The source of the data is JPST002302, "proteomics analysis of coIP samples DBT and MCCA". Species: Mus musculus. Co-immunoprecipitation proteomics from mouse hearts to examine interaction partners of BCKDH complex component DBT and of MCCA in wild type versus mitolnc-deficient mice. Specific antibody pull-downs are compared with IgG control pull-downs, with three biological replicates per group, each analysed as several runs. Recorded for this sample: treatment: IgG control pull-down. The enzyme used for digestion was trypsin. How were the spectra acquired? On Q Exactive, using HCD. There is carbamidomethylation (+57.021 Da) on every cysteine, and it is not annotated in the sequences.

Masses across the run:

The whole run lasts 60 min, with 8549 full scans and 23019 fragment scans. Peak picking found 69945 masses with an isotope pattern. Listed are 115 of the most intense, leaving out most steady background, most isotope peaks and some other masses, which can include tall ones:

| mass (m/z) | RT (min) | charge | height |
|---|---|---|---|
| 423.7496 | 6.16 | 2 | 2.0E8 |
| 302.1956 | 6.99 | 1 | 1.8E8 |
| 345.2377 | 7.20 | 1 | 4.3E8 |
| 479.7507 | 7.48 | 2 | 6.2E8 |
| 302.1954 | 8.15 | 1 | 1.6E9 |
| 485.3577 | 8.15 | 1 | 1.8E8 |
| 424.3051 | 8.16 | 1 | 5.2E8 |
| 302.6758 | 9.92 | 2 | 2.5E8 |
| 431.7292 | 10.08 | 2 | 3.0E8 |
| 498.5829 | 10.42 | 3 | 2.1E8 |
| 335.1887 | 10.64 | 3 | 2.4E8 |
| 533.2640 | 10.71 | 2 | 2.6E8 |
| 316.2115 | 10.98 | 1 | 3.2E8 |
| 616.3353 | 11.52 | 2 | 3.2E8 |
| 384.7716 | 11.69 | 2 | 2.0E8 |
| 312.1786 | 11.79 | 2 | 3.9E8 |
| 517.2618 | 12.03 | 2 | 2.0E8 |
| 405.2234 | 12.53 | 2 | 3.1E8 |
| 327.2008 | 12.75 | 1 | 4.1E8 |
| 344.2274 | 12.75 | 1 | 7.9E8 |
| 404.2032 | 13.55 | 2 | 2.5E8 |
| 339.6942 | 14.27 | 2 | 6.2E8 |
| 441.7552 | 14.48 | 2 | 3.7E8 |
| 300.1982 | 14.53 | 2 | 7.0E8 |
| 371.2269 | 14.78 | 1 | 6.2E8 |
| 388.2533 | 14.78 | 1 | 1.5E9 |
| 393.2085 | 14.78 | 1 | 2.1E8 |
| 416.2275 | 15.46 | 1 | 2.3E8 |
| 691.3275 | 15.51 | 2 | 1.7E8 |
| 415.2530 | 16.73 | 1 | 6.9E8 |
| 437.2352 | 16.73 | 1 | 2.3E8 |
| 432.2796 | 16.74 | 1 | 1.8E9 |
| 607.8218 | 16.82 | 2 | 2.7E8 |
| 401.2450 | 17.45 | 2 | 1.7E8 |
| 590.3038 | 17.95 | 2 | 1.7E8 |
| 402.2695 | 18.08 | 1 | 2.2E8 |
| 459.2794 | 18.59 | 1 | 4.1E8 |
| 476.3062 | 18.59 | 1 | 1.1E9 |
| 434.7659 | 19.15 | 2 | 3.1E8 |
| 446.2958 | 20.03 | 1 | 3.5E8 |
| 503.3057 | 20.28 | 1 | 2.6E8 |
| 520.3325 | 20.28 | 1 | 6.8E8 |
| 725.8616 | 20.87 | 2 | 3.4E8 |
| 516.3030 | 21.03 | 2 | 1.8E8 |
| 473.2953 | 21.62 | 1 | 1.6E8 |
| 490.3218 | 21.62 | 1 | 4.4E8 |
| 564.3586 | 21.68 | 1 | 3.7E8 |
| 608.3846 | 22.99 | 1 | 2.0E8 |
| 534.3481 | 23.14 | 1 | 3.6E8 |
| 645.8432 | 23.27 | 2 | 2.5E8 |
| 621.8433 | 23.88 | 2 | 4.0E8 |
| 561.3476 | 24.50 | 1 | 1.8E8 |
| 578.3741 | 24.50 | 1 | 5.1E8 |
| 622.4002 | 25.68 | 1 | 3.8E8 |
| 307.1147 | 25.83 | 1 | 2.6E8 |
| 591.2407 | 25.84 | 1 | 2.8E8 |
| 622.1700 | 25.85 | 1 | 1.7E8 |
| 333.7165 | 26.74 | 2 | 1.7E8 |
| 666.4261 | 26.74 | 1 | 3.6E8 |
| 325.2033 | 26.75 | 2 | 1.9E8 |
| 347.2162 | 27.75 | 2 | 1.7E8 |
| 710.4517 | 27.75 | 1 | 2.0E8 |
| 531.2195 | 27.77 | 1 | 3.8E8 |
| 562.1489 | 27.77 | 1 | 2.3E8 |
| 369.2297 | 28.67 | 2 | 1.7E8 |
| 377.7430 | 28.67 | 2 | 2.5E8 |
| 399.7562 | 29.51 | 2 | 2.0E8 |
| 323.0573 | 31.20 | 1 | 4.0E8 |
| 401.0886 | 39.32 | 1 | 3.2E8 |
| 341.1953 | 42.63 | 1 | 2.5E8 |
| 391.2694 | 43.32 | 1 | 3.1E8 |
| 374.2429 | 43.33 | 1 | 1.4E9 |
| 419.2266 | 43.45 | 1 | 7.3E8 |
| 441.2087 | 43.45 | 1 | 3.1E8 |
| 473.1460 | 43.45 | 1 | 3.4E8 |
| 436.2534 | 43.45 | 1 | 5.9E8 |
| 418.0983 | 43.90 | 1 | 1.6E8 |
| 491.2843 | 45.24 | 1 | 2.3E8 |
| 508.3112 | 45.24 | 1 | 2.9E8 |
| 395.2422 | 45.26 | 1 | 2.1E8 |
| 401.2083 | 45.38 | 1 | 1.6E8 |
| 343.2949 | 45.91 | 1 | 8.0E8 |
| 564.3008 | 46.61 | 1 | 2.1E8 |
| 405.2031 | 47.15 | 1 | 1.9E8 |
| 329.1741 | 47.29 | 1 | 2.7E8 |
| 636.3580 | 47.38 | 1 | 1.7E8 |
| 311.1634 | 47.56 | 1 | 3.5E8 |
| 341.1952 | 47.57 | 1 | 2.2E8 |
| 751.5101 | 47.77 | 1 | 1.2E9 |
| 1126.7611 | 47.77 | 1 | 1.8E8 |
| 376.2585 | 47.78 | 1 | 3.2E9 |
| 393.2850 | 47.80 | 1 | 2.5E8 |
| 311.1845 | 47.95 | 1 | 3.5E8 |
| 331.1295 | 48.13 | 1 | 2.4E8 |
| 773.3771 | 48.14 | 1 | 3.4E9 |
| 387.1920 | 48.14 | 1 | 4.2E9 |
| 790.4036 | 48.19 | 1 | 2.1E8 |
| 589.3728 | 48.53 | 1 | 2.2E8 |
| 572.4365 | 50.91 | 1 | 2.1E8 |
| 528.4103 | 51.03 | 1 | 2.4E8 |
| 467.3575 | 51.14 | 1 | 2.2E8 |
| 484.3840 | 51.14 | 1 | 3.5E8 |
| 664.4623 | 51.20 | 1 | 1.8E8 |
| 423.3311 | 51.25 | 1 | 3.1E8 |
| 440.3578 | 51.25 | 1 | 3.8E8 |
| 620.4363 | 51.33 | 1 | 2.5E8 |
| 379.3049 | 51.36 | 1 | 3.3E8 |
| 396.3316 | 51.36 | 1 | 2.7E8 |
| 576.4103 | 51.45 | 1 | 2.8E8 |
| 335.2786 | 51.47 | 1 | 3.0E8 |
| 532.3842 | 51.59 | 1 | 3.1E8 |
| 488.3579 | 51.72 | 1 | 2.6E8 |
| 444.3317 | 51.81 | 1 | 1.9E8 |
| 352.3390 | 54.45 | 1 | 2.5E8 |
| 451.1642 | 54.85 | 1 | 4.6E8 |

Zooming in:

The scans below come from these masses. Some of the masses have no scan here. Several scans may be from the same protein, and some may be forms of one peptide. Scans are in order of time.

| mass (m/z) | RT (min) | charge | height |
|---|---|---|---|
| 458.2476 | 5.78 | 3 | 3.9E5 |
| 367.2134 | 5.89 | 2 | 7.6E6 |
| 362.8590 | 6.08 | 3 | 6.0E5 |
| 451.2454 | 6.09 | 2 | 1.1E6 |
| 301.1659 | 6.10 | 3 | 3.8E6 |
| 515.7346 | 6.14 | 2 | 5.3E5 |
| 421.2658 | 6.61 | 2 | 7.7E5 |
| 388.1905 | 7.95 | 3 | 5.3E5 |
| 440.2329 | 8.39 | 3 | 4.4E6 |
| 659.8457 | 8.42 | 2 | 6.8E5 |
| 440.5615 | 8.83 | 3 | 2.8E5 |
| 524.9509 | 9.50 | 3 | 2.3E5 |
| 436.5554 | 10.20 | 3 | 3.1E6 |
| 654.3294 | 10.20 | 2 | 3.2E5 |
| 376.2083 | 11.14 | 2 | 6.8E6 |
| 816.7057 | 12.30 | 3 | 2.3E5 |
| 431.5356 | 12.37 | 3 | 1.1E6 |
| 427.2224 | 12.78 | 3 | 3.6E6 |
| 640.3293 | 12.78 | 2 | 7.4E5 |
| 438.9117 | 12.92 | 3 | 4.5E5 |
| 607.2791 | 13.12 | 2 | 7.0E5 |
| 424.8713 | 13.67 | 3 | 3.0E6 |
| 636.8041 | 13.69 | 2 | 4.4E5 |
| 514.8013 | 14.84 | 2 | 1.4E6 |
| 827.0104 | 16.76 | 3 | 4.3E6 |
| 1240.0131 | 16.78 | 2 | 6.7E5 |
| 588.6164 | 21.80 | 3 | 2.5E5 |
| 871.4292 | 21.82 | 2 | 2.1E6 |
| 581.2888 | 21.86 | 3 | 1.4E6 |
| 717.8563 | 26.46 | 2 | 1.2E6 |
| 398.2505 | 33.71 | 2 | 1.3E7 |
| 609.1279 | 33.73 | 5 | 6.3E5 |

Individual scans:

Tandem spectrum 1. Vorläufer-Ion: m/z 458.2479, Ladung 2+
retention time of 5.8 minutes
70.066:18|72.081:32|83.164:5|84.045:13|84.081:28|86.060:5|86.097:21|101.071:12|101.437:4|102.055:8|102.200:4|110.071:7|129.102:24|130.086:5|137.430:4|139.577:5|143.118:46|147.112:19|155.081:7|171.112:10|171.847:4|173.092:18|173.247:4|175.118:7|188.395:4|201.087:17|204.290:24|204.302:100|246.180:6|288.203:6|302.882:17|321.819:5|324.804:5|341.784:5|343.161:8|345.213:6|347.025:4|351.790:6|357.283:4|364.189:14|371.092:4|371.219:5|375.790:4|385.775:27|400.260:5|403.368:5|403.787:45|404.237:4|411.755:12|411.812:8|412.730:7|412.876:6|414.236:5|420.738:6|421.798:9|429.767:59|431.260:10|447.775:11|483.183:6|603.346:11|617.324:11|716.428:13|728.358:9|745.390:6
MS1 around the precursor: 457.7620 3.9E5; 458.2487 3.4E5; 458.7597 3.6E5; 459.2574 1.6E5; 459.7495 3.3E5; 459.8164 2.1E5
Top candidate: AVQADGQVK (prob. 80%)
Protein: Programmed cell death 6-interacting protein (Pdcd6ip, Q9WU78), if the peptide is right
Annotation: Imm-V = 72.081, Imm-Q-NH3 = 84.045, Imm-K-NH3 = 84.081, Imm-Q = 101.071, y1-H2O = 129.102, y1-NH3 = 130.086, a2 = 143.118, y1 = 147.112, b2 = 171.112, y2 = 246.180, y7-H2O²⁺ = 364.189, y4-NH3 = 414.236, y4 = 431.260, y6 = 617.324, y7-NH3 = 728.358, y7 = 745.390

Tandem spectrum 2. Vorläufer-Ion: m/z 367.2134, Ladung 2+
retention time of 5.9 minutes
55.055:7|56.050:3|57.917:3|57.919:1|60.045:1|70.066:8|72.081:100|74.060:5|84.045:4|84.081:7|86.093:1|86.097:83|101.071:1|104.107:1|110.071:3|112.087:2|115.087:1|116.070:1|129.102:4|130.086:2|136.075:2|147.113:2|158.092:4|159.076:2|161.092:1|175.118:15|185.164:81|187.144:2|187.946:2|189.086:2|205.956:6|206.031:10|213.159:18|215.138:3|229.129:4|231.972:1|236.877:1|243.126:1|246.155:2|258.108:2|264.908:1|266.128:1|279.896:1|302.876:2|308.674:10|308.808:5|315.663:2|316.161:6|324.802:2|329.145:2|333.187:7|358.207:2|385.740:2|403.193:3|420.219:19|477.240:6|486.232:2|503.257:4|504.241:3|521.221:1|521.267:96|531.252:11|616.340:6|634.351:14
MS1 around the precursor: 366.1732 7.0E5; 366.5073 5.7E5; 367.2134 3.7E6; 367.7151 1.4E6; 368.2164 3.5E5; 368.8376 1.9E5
Top candidate: TVLSSAR (prob. 85%)
Protein: Ral GTPase-activating protein subunit alpha-1 (Ralgapa1, Q6GYP7)
Annotation: Imm-S = 60.045, Imm-V = 72.081, a1 = 74.060, Imm-L/I = 86.097, Imm-R-NH3 = 112.087, y1-NH3 = 158.092, SA internal = 159.076, y1 = 175.118, VL-CO internal = 185.164, VL internal = 213.159, y2-NH3 = 229.129, y2 = 246.155, y3-NH3 = 316.161, y3 = 333.187, parent-H2O²⁺ = 358.207, y4-NH3 = 403.193, y4 = 420.219

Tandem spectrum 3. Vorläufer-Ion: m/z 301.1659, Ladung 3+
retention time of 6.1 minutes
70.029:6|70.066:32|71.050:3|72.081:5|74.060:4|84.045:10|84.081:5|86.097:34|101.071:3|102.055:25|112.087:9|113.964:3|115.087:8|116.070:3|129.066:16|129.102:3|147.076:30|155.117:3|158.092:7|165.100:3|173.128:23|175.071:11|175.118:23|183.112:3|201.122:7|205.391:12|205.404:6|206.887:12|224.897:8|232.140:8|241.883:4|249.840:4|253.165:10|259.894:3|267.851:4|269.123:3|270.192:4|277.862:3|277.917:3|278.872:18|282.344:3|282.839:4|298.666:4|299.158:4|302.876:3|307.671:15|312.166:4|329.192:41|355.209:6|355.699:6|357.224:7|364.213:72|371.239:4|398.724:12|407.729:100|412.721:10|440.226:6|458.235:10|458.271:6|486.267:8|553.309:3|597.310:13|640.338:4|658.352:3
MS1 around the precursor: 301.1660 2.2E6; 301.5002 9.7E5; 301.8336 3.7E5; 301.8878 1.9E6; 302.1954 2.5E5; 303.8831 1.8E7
Top candidate: SSLREPGR (prob. 99%)
Protein: Plakophilin-2 (Pkp2, Q9CQ73)
Annotation: Imm-P = 70.066, Imm-E-H2O = 84.045, Imm-L/I = 86.097, Imm-E = 102.055, Imm-R-NH3 = 112.087, a2 = 147.076, y1-NH3 = 158.092, y3²⁺ = 165.100, SL-CO internal = 173.128, b2 = 175.071, y1 = 175.118, SL-H2O internal = 183.112, SL internal = 201.122, y2 = 232.140, LR internal = 270.192, y5-H2O²⁺ = 298.666, y5-NH3²⁺ = 299.158, y5²⁺ = 307.671, y3-NH3 = 312.166, y3 = 329.192, y6-H2O²⁺ = 355.209, y6-NH3²⁺ = 355.699, SLR internal = 357.224, y6²⁺ = 364.213, y7-H2O²⁺ = 398.724, y7²⁺ = 407.729, y4-H2O = 440.226, y4 = 458.235, SLRE internal = 486.267, y5-NH3 = 597.310

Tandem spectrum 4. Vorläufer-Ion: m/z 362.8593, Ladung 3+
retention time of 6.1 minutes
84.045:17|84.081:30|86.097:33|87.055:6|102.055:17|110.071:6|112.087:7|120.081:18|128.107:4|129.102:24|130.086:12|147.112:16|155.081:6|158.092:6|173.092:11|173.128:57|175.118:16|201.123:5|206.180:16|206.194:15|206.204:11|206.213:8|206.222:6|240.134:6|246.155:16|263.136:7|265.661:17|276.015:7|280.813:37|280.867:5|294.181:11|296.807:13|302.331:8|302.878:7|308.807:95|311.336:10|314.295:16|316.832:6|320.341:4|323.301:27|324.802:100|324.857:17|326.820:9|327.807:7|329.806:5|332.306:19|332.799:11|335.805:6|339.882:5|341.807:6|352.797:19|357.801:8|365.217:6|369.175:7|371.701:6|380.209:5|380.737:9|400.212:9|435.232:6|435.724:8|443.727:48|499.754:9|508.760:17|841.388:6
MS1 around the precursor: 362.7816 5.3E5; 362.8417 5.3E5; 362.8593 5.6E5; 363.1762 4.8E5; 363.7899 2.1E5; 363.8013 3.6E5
Top candidate: SLSGPDNR[Dimethyl]GR (prob. 70%)
Protein: RNA-binding protein EWS (Ewsr1, Q61545), if the peptide is right
Annotation: Imm-L/I = 86.097, Imm-N = 87.055, Imm-R-NH3 = 112.087, y1-NH3 = 158.092, a2 = 173.128, y1 = 175.118, b2 = 201.123, y4²⁺ = 265.661, y6²⁺ = 371.701, y7²⁺ = 400.212, y8²⁺ = 443.727

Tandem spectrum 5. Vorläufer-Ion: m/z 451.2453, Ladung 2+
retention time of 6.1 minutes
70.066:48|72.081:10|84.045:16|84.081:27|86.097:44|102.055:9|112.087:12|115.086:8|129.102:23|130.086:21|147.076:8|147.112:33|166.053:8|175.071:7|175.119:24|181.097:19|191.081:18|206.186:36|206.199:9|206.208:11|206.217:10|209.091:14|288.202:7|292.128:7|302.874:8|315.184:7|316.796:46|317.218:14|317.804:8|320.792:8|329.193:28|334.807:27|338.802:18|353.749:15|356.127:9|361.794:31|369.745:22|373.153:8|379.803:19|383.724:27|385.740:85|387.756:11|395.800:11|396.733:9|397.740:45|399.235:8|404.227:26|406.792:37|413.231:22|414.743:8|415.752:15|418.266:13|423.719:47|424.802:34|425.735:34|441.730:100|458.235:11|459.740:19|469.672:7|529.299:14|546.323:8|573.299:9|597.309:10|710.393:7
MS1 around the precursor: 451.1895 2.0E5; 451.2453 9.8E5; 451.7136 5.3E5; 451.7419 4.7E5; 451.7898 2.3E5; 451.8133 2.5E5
The same neutral mass as scan 3, in a different charge state and at about the same time. The peaks in common include that scan's b2, y1, y3 and y4.
Top candidate: SSLREPGR (prob. 90%)
Protein: Plakophilin-2 (Pkp2, Q9CQ73)
Annotation: Imm-P = 70.066, Imm-E-H2O = 84.045, Imm-L/I = 86.097, Imm-E = 102.055, Imm-R-NH3 = 112.087, a2 = 147.076, b2 = 175.071, y1 = 175.119, y3 = 329.193, y4 = 458.235, b5 = 573.299, y5-NH3 = 597.309, y6-NH3 = 710.393

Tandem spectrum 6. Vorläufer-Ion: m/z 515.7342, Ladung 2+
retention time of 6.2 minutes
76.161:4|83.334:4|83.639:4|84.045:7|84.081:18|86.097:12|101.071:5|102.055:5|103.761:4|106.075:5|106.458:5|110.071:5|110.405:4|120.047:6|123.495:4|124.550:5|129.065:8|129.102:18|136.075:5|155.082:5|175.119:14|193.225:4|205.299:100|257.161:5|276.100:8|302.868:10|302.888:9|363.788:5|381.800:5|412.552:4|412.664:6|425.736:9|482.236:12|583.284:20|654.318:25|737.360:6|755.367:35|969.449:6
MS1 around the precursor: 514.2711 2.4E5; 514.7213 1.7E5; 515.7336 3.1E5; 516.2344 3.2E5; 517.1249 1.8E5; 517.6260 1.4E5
Top candidate: AGM[Oxidation]TATYGSR (prob. 99%)
Protein: Plakophilin-2 (Pkp2, Q9CQ73)
Annotation: a2 = 101.071, b2 = 129.065, Imm-Y = 136.075, y1 = 175.119, b3 = 276.100, y4 = 482.236, y5 = 583.284, y6 = 654.318, y7-H2O = 737.360, y7 = 755.367

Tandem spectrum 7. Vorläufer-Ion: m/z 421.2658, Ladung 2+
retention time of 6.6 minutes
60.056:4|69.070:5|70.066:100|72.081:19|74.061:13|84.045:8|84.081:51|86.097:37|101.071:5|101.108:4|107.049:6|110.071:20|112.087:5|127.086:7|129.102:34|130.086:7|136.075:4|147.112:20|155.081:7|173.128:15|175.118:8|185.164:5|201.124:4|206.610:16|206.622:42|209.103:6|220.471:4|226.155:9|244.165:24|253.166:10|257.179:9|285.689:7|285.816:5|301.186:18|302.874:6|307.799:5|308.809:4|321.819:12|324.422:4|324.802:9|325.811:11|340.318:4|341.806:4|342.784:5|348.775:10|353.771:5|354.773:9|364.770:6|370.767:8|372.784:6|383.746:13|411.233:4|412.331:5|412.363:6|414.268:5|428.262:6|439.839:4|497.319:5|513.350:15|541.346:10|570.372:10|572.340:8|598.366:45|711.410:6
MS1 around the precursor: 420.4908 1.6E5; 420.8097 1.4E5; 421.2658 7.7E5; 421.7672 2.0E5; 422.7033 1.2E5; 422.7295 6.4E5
Top candidate: IRGTIGPK (prob. 99%)
Protein: Heterogeneous nuclear ribonucleoprotein U-like protein 1 (Hnrnpul1, Q8VDM6)
Annotation: Imm-P = 70.066, Imm-T = 74.061, Imm-K-NH3 = 84.081, Imm-L/I = 86.097, Imm-K = 101.108, Imm-R-NH3 = 112.087, y1-H2O = 129.102, y1-NH3 = 130.086, y1 = 147.112, y2-H2O = 226.155, y2 = 244.165, b2-NH3 = 253.166, y3 = 301.186, b4-NH3 = 411.233, y4 = 414.268, b4 = 428.262, a5 = 513.350, b5 = 541.346, a6 = 570.372, y6 = 572.340, b6 = 598.366, y7-NH3 = 711.410

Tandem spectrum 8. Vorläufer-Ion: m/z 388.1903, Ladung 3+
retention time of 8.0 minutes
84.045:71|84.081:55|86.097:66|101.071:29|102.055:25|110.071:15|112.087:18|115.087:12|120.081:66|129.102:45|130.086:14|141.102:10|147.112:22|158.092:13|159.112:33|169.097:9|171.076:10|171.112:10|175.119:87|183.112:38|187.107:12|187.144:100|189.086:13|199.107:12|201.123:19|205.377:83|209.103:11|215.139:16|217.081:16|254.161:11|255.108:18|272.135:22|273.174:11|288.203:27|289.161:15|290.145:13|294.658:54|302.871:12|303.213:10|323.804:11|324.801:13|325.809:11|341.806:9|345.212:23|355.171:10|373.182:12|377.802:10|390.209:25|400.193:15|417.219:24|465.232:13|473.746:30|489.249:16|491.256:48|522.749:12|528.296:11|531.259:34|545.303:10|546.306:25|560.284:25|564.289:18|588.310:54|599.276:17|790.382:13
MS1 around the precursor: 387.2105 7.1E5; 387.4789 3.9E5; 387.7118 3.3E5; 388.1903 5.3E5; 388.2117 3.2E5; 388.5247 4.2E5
Top candidate: TDRPQ[Deamidated]FQNR (prob. 98%)
Protein: Heterogeneous nuclear ribonucleoprotein U-like protein 1 (Hnrnpul1, Q8VDM6)
Annotation: Imm-Q-NH3 = 84.045, Imm-Q = 101.071, Imm-R-NH3 = 112.087, Imm-F = 120.081, y1-NH3 = 158.092, y1 = 175.119, a2 = 189.086, b2 = 217.081, y2-NH3 = 272.135, y2 = 289.161, b3-H2O = 355.171, b3 = 373.182, y3-NH3 = 400.193, y3 = 417.219, y7-NH3²⁺ = 465.232, y7²⁺ = 473.746, y8-NH3²⁺ = 522.749, y8²⁺ = 531.259, y4 = 564.289, b5 = 599.276, y6 = 790.382

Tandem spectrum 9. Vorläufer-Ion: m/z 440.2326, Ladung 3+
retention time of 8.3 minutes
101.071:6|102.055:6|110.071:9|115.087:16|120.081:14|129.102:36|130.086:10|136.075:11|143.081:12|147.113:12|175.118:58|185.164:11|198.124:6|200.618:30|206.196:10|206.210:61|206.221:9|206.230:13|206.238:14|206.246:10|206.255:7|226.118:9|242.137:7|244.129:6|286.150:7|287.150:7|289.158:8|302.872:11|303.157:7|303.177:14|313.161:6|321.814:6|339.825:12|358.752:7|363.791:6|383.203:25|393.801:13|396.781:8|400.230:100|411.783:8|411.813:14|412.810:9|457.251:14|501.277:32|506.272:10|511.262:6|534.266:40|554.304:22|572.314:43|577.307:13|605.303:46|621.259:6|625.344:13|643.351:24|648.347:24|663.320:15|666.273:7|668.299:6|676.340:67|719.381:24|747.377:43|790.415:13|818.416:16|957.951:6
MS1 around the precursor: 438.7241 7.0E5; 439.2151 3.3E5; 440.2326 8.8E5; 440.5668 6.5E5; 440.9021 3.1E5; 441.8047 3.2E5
Top candidate: FRTEAAAATPQR (prob. 99%)
Protein: BAG family molecular chaperone regulator 3 (Bag3, Q9JLV1)
Annotation: Imm-Q = 101.071, Imm-E = 102.055, AA-CO internal = 115.087, Imm-F = 120.081, AA internal = 143.081, y1 = 175.118, PQ-CO internal = 198.124, y3²⁺ = 200.618, PQ internal = 226.118, y4-H2O²⁺ = 242.137, AAT internal = 244.129, y2-NH3 = 286.150, b2-NH3 = 287.150, b5²⁺ = 303.157, y2 = 303.177, y3-NH3 = 383.203, y3 = 400.230, y4 = 501.277, a4 = 506.272, b4 = 534.266, y5-H2O = 554.304, y5 = 572.314, y11-H2O²⁺ = 577.307, b5 = 605.303, y6-H2O = 625.344, y6 = 643.351, a6 = 648.347, b6 = 676.340, a7 = 719.381, b7 = 747.377, a8 = 790.415, b8 = 818.416

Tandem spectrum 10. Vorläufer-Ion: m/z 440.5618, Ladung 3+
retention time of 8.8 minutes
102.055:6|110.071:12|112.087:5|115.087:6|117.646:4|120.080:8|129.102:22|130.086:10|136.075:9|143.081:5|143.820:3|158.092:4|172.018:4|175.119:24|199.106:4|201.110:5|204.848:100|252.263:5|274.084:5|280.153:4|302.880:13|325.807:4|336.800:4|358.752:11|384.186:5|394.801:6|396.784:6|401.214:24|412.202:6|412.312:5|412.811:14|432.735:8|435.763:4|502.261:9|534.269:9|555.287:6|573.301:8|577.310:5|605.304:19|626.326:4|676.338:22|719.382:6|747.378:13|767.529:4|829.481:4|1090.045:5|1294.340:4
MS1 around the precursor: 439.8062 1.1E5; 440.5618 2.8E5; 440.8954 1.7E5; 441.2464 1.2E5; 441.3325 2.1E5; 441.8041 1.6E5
Compared with scan 9, the neutral mass is about 0.99 Da heavier. Shared peaks include scan 9's b4, b5, b6, b7 and y1. Moved by the same mass, divided by the ion's charge: that scan's y3 to 401.214, y3²⁺ to 201.110, y4 to 502.261, y5 to 573.301.
Top candidate: FRTEAAAATPQ[Deamidated]R (prob. 98%)
Protein: BAG family molecular chaperone regulator 3 (Bag3, Q9JLV1)
Annotation: Imm-E = 102.055, Imm-R-NH3 = 112.087, Imm-F = 120.080, y1-NH3 = 158.092, y1 = 175.119, y3²⁺ = 201.110, y3-NH3 = 384.186, y3 = 401.214, y4 = 502.261, b4 = 534.269, y5-H2O = 555.287, y5 = 573.301, a5 = 577.310, b5 = 605.304, y6-H2O = 626.326, b6 = 676.338, a7 = 719.382, b7 = 747.378

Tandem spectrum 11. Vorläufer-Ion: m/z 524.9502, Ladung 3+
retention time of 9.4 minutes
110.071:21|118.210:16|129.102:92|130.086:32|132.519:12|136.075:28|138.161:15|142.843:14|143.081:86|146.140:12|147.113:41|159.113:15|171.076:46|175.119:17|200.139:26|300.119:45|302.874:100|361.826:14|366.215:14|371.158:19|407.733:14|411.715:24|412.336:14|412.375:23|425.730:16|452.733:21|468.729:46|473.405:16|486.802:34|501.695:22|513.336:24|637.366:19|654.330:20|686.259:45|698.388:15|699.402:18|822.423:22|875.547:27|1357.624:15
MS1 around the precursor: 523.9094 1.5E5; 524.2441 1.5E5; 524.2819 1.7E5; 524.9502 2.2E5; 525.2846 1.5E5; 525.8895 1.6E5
Top candidate: [Delta:H(2)C(2)]-SGEAETPPKHPGVLK (prob. 85%)
Protein: BAG family molecular chaperone regulator 3 (Bag3, Q9JLV1)
Annotation: Imm-H = 110.071, y1-H2O = 129.102, y1-NH3 = 130.086, a2 = 143.081, y1 = 147.113, b2 = 171.076, b3 = 300.119, b4 = 371.158, y9²⁺ = 486.802, y5 = 513.336, y12²⁺ = 637.366, y8 = 875.547

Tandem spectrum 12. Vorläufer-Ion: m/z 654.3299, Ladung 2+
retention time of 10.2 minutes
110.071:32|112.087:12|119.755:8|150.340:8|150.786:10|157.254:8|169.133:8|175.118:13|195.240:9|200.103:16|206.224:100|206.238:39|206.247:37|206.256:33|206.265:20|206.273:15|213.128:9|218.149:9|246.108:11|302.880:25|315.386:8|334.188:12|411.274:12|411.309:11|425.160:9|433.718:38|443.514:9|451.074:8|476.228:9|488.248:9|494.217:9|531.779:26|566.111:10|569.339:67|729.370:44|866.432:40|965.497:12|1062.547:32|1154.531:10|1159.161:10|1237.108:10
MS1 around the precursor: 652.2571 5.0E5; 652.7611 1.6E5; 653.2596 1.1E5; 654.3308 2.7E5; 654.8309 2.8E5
Top candidate: SGTPVHCPSPIR (prob. 99%)
Protein: BAG family molecular chaperone regulator 3 (Bag3, Q9JLV1)
Annotation: Imm-H = 110.071, Imm-R-NH3 = 112.087, y1 = 175.118, b3 = 246.108, PVH internal = 334.188, y7²⁺ = 433.718, PVHC internal = 494.217, y9²⁺ = 531.779, y5 = 569.339, y6 = 729.370, y7 = 866.432, y8 = 965.497, y9 = 1062.547

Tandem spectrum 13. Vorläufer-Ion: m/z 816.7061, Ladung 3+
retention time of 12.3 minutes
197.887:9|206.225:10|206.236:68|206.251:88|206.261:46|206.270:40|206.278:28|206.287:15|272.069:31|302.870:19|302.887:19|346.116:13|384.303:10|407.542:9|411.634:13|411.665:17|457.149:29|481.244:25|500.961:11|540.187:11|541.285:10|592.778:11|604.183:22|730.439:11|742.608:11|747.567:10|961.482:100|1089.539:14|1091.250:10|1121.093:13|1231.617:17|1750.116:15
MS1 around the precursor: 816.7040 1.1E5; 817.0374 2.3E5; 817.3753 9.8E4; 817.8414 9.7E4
Top candidate: [Gln->pyro-Glu]-QCGQM[Oxidation]PATATTAAAQPPTAHGPER (prob. 90%)
Protein: BAG family molecular chaperone regulator 3 (Bag3, Q9JLV1)
Annotation: b2 = 272.069, CGQ internal = 346.116, b4 = 457.149, y9²⁺ = 481.244, b5-CH4SO = 540.187, b5 = 604.183, y9 = 961.482, y10 = 1089.539, y12 = 1231.617

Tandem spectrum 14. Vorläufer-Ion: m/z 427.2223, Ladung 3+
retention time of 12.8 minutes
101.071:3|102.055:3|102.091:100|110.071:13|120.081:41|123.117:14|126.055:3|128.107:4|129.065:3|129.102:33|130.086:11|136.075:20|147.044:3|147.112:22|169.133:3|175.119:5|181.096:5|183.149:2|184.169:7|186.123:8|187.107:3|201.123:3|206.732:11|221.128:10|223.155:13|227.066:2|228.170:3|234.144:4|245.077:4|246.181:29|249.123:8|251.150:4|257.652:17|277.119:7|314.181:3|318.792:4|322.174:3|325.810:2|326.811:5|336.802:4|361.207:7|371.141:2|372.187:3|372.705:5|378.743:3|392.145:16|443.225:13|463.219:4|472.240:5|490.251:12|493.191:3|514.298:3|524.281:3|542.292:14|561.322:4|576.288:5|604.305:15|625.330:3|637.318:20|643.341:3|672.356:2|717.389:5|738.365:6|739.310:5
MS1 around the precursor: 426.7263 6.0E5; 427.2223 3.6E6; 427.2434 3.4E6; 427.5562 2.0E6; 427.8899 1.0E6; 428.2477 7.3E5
Top candidate: AGKGEVTFEDVK (prob. 99%)
Protein: Electrogenic aspartate/glutamate antiporter SLC25A13, mitochondrial (Slc25a13, Q9QXX4)
Annotation: a2 = 101.071, Imm-E = 102.055, b3-H2O²⁺ = 120.081, b2 = 129.065, y1-H2O = 129.102, y1-NH3 = 130.086, y1 = 147.112, y2-H2O = 228.170, y2 = 246.181, b4 = 314.181, b7²⁺ = 322.174, y3 = 361.207, GKGE internal = 372.187, FED internal = 392.145, b5 = 443.225, y4-H2O = 472.240, y4 = 490.251, TFED internal = 493.191, a6 = 514.298, b6-H2O = 524.281, b6 = 542.292, b7-H2O = 625.330, y5 = 637.318, b7 = 643.341, y6 = 738.365

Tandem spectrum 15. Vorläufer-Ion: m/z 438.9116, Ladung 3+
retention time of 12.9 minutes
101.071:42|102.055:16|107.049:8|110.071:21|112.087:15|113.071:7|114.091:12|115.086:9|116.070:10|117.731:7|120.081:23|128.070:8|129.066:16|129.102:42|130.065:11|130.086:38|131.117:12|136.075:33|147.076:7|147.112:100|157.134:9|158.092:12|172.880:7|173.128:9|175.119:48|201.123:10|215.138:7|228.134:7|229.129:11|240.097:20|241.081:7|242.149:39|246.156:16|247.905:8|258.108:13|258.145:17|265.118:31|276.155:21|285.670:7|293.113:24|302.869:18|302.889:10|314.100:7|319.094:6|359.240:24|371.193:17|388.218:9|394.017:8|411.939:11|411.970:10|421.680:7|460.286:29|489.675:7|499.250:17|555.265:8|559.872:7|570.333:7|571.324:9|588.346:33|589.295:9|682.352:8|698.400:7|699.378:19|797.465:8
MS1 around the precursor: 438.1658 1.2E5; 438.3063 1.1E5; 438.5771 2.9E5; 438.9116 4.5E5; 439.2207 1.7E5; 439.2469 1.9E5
Top candidate: IQEQVQQTLAR with an M+1 precursor (prob. 99%)
Protein: Plakophilin-2 (Pkp2, Q9CQ73)
Annotation: Imm-Q = 101.071, Imm-E = 102.055, Imm-R-NH3 = 112.087, y1-NH3 = 158.092, y1 = 175.119, y2-NH3 = 229.129, b2 = 242.149, y2 = 246.156, y5-H2O²⁺ = 285.670, y3 = 359.240, b3 = 371.193, y4 = 460.286, b4 = 499.250, y5-H2O = 570.333, y5-NH3 = 571.324, y5 = 588.346, y6-H2O = 698.400, y6-NH3 = 699.378, y7-H2O = 797.465

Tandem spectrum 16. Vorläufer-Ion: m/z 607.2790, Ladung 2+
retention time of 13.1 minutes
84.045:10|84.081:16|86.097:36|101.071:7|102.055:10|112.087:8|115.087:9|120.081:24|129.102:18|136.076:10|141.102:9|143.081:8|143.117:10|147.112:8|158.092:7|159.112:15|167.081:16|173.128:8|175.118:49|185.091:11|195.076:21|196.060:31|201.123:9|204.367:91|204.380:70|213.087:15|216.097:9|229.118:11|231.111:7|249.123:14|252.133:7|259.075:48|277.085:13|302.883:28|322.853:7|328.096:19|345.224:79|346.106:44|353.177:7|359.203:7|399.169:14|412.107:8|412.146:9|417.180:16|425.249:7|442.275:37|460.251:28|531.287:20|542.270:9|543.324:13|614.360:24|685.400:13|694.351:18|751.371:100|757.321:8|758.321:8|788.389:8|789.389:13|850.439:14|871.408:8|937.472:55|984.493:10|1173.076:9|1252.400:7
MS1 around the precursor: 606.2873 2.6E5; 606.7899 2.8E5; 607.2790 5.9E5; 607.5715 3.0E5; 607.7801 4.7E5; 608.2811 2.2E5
Top candidate: EM[Oxidation]SVGYAN[Deamidated]GIR (prob. 99%)
Protein: Pyruvate dehydrogenase phosphatase regulatory subunit, mitochondrial (Pdpr, Q7TSQ8)
Annotation: Imm-E-H2O = 84.045, Imm-L/I = 86.097, a1 = 102.055, Imm-R-NH3 = 112.087, Imm-Y = 136.076, y1-NH3 = 158.092, y1 = 175.118, b2-CH4SO = 213.087, b2-H2O = 259.075, b2 = 277.085, y3 = 345.224, b3-H2O = 346.106, y4 = 460.251, y5 = 531.287, y6 = 694.351, y7 = 751.371, y8 = 850.439, y9 = 937.472

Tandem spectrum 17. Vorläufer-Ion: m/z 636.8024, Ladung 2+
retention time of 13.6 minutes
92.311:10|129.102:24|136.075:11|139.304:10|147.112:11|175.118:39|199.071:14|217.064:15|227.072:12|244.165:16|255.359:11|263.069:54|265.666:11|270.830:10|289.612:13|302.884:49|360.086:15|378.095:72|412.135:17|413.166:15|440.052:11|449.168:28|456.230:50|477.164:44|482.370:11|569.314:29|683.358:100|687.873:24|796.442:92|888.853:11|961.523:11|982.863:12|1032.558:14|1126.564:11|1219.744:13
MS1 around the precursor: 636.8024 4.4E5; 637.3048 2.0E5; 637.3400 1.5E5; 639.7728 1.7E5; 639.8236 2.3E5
Top candidate: M[Oxidation]DDVINISGHR (prob. 99%)
Protein: Acetyl-coenzyme A synthetase 2-like, mitochondrial (Acss1, Q99NB1)
Annotation: y1 = 175.118, b2-CH4SO = 199.071, b2 = 263.069, b3-H2O = 360.086, b3 = 378.095, b4-CH4SO = 413.166, a4 = 449.168, y4 = 456.230, b4 = 477.164, y5 = 569.314, y6 = 683.358, y7 = 796.442

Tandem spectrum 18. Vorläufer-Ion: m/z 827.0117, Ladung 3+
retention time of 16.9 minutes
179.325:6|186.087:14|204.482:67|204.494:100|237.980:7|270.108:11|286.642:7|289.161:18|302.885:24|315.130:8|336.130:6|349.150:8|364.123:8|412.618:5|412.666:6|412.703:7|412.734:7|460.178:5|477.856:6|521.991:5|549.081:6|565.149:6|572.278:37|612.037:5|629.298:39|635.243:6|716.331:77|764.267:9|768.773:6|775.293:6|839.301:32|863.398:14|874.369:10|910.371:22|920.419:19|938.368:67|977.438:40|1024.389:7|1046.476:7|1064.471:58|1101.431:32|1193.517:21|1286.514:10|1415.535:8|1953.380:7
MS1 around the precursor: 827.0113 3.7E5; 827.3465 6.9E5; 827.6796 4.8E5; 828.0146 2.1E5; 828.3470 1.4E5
Top candidate: [Gln->pyro-Glu]-QDHPSSM[Oxidation]GVYGQESGGFSGPGENR (prob. 99%)
Protein: RNA-binding protein EWS (Ewsr1, Q61545)
Annotation: GQ internal = 186.087, y5²⁺ = 286.642, y2 = 289.161, GQE internal = 315.130, a3 = 336.130, YGQ internal = 349.150, b3 = 364.123, y5 = 572.278, y6 = 629.298, b6 = 635.243, y7 = 716.331, b7-H2O = 764.267, b8 = 839.301, y8 = 863.398, b9-CH4SO = 874.369, a9 = 910.371, y9 = 920.419, b9 = 938.368, y10 = 977.438, y11-H2O = 1046.476, y11 = 1064.471, b10 = 1101.431, y12 = 1193.517, b12 = 1286.514, b13 = 1415.535

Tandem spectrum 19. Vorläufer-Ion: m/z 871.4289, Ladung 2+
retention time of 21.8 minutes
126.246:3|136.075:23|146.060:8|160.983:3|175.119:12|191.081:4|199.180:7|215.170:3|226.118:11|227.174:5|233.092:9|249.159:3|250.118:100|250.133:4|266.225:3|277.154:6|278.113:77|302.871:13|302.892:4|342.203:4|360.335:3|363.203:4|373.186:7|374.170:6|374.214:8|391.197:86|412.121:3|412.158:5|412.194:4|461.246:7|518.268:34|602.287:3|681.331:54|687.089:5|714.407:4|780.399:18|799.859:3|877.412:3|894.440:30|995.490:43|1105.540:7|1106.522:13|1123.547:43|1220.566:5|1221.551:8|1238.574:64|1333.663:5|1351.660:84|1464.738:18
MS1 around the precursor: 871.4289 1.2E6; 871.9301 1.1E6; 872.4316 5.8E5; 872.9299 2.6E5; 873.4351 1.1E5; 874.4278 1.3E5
Top candidate: NYILDQTNVYGSAQR (prob. 99%)
Protein: Heterogeneous nuclear ribonucleoprotein U-like protein 1 (Hnrnpul1, Q8VDM6)
Annotation: Imm-Y = 136.075, y1 = 175.119, IL-CO internal = 199.180, IL internal = 227.174, YI-CO internal = 249.159, a2 = 250.118, YI internal = 277.154, b2 = 278.113, ILD internal = 342.203, a3 = 363.203, b3-H2O = 373.186, b3-NH3 = 374.170, y3 = 374.214, b3 = 391.197, y4 = 461.246, y5 = 518.268, b5-NH3 = 602.287, y6 = 681.331, y7 = 780.399, y8-NH3 = 877.412, y8 = 894.440, y9 = 995.490, y10-H2O = 1105.540, y10-NH3 = 1106.522, y10 = 1123.547, y11-H2O = 1220.566, y11-NH3 = 1221.551, y11 = 1238.574, y12 = 1351.660, y13 = 1464.738

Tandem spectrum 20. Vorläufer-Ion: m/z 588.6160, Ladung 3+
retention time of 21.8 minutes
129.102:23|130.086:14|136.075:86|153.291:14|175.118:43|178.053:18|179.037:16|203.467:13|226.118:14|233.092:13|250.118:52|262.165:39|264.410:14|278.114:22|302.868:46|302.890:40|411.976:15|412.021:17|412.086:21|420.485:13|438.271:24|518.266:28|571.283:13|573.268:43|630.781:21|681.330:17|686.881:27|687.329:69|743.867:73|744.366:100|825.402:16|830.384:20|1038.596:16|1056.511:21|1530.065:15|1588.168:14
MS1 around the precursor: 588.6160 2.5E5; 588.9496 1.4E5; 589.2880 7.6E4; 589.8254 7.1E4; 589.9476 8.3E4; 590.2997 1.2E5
Relative to scan 19, this peptide measures about 21.98 Da heavier. Shared peaks include scan 19's b2, y1, y5 and y6.
Top candidate: NYILDQTNVYGSAQR, carrying a sodium ion in place of a proton (+21.982 Da) at an undetermined site (prob. 90%)
Protein: Heterogeneous nuclear ribonucleoprotein U-like protein 1 (Hnrnpul1, Q8VDM6)
Annotation: Imm-Y = 136.075, y1 = 175.118, a2 = 250.118, b2 = 278.114, y5 = 518.266, y11²⁺ = 630.781, y6 = 681.330, y12²⁺ = 687.329, y13²⁺ = 743.867, y13²⁺ M+1 = 744.366, y14²⁺ = 825.402

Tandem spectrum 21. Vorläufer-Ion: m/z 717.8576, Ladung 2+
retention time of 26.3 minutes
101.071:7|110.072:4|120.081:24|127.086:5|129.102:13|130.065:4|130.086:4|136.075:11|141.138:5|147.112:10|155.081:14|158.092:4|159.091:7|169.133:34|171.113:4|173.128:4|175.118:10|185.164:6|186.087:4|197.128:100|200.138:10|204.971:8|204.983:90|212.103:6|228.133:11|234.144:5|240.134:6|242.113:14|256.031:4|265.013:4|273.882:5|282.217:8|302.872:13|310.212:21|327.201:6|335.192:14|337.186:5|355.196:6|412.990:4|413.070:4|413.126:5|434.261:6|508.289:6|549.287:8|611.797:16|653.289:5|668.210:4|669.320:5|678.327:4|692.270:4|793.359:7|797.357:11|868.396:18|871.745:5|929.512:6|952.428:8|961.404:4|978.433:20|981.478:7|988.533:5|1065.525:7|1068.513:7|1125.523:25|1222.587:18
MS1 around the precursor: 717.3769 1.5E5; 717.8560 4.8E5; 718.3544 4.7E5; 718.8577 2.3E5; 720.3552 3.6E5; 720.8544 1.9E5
Top candidate: [Acetyl]-AVPGSLAECGYIR (prob. 99%)
Protein: Plakophilin-2 (Pkp2, Q9CQ73)
Annotation: Imm-Y = 136.075, y1-NH3 = 158.092, y1 = 175.118, y4 = 508.289, y11²⁺ = 611.797, y6 = 797.357, y7 = 868.396, y8 = 981.478, y9 = 1068.513, y10 = 1125.523, y11 = 1222.587

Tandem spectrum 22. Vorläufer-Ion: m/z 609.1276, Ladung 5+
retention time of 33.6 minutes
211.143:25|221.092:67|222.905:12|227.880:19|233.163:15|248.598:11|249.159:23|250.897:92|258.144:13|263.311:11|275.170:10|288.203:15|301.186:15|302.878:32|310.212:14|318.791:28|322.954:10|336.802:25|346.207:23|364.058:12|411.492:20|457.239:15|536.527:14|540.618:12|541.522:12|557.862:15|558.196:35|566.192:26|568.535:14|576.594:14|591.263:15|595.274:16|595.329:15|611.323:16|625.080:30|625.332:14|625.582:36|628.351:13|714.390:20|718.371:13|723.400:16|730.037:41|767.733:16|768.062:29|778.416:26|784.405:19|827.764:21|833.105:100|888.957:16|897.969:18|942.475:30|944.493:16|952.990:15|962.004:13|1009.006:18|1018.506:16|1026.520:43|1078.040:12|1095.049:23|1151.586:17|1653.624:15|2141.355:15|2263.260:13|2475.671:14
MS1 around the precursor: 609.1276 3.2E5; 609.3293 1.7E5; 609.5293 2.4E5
Top candidate: GYIPIPVIHEQNITRPAAQ[Deamidated]PSFHQAQK (prob. 75%); else GYIPIPVIHEQN[Deamidated]ITRPAAQPSFHQAQK (prob. 10%)
Same sequence; the site is what is uncertain.
Protein: BAG family molecular chaperone regulator 3 (Bag3, Q9JLV1)
Annotation, taking the likeliest candidate: b2 = 221.092, y2-NH3 = 258.144, y2 = 275.170, IPV internal = 310.212, y3 = 346.207, y4-NH3 = 457.239, y5 = 611.323, y20³⁺ = 768.062, y14²⁺ = 784.405, y16-H2O²⁺ = 888.957, y16²⁺ = 897.969, y8 = 942.475, y17-H2O²⁺ = 952.990, y17²⁺ = 962.004, y18²⁺ = 1026.520, y19²⁺ = 1095.049, y20²⁺ = 1151.586

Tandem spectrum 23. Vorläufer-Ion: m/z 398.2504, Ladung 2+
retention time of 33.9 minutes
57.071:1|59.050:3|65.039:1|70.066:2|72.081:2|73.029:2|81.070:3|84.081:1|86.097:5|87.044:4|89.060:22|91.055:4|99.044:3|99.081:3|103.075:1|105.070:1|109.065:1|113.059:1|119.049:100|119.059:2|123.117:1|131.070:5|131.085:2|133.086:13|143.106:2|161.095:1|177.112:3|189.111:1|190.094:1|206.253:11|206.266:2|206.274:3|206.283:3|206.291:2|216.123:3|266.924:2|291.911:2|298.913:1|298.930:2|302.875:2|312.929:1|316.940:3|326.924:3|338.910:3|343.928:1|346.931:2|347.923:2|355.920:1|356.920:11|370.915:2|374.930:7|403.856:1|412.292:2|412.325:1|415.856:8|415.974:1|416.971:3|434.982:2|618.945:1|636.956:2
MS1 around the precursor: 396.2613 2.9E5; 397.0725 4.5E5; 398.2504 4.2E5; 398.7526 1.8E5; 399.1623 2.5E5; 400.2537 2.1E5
Top candidate: none found

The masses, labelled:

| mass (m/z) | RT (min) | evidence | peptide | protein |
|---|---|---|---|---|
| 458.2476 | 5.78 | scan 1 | AVQADGQVK (uncertain) | Pdcd6ip, if the peptide is right |
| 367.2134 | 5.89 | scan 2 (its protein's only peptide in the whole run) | TVLSSAR | Ralgapa1 (rests on one peptide) |
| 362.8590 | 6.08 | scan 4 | SLSGPDNR[Dimethyl]GR (uncertain) | Ewsr1, if the peptide is right |
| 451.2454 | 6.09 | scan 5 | SSLREPGR | Pkp2 |
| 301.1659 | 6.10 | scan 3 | SSLREPGR | Pkp2 |
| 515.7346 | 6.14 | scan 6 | AGM[Oxidation]TATYGSR | Pkp2 |
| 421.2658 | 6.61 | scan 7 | IRGTIGPK | Hnrnpul1 |
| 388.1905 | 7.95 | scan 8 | TDRPQ[Deamidated]FQNR | Hnrnpul1 |
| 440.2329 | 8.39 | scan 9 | FRTEAAAATPQR | Bag3 |
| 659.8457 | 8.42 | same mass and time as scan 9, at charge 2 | FRTEAAAATPQR | Bag3 |
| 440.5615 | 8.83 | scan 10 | FRTEAAAATPQ[Deamidated]R | Bag3 |
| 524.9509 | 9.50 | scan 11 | [Delta:H(2)C(2)]-SGEAETPPKHPGVLK | Bag3 |
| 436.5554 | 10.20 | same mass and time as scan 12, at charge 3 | SGTPVHCPSPIR | Bag3 |
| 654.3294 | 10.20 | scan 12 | SGTPVHCPSPIR | Bag3 |
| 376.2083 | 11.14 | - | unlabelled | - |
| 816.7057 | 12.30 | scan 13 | [Gln->pyro-Glu]-QCGQM[Oxidation]PATATTAAAQPPTAHGPER | Bag3 |
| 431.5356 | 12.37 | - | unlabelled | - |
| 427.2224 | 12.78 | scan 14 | AGKGEVTFEDVK | Slc25a13 |
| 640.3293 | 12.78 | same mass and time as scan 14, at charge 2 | AGKGEVTFEDVK | Slc25a13 |
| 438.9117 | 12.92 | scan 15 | IQEQVQQTLAR with an M+1 precursor | Pkp2 |
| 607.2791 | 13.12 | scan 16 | EM[Oxidation]SVGYAN[Deamidated]GIR | Pdpr |
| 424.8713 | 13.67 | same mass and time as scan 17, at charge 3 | M[Oxidation]DDVINISGHR | Acss1 |
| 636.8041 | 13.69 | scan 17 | M[Oxidation]DDVINISGHR | Acss1 |
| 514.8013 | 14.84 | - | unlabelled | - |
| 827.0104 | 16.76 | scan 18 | [Gln->pyro-Glu]-QDHPSSM[Oxidation]GVYGQESGGFSGPGENR | Ewsr1 |
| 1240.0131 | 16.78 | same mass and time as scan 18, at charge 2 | [Gln->pyro-Glu]-QDHPSSM[Oxidation]GVYGQESGGFSGPGENR | Ewsr1 |
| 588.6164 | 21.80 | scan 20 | NYILDQTNVYGSAQR, carrying a sodium ion in place of a proton (+21.982 Da) at an undetermined site | Hnrnpul1 |
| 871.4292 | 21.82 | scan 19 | NYILDQTNVYGSAQR | Hnrnpul1 |
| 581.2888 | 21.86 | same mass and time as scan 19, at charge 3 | NYILDQTNVYGSAQR | Hnrnpul1 |
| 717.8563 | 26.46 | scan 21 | [Acetyl]-AVPGSLAECGYIR | Pkp2 |
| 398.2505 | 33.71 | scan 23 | unlabelled | - |
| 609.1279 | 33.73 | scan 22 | GYIPIPVIHEQNITRPAAQ[Deamidated]PSFHQAQK (site uncertain) | Bag3 |

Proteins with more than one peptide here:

- Scans 3, 5, 6, 15 and 21: 4 peptides of Plakophilin-2 (Pkp2, Q9CQ73). These scans cover residues 2-14, 56-66, 113-122 and 268-275 of its 795 residues.
- Scans 7, 8, 19 and 20: 3 peptides of Heterogeneous nuclear ribonucleoprotein U-like protein 1 (Hnrnpul1, Q8VDM6). These scans cover residues 164-172, 410-417 and 502-516 of its 859 residues.
- Scans 9, 10, 11, 12, 13 and 22: 5 peptides of BAG family molecular chaperone regulator 3 (Bag3, Q9JLV1). These scans cover residues 124-135, 153-176, 210-236, 289-300 and 415-429 of its 577 residues.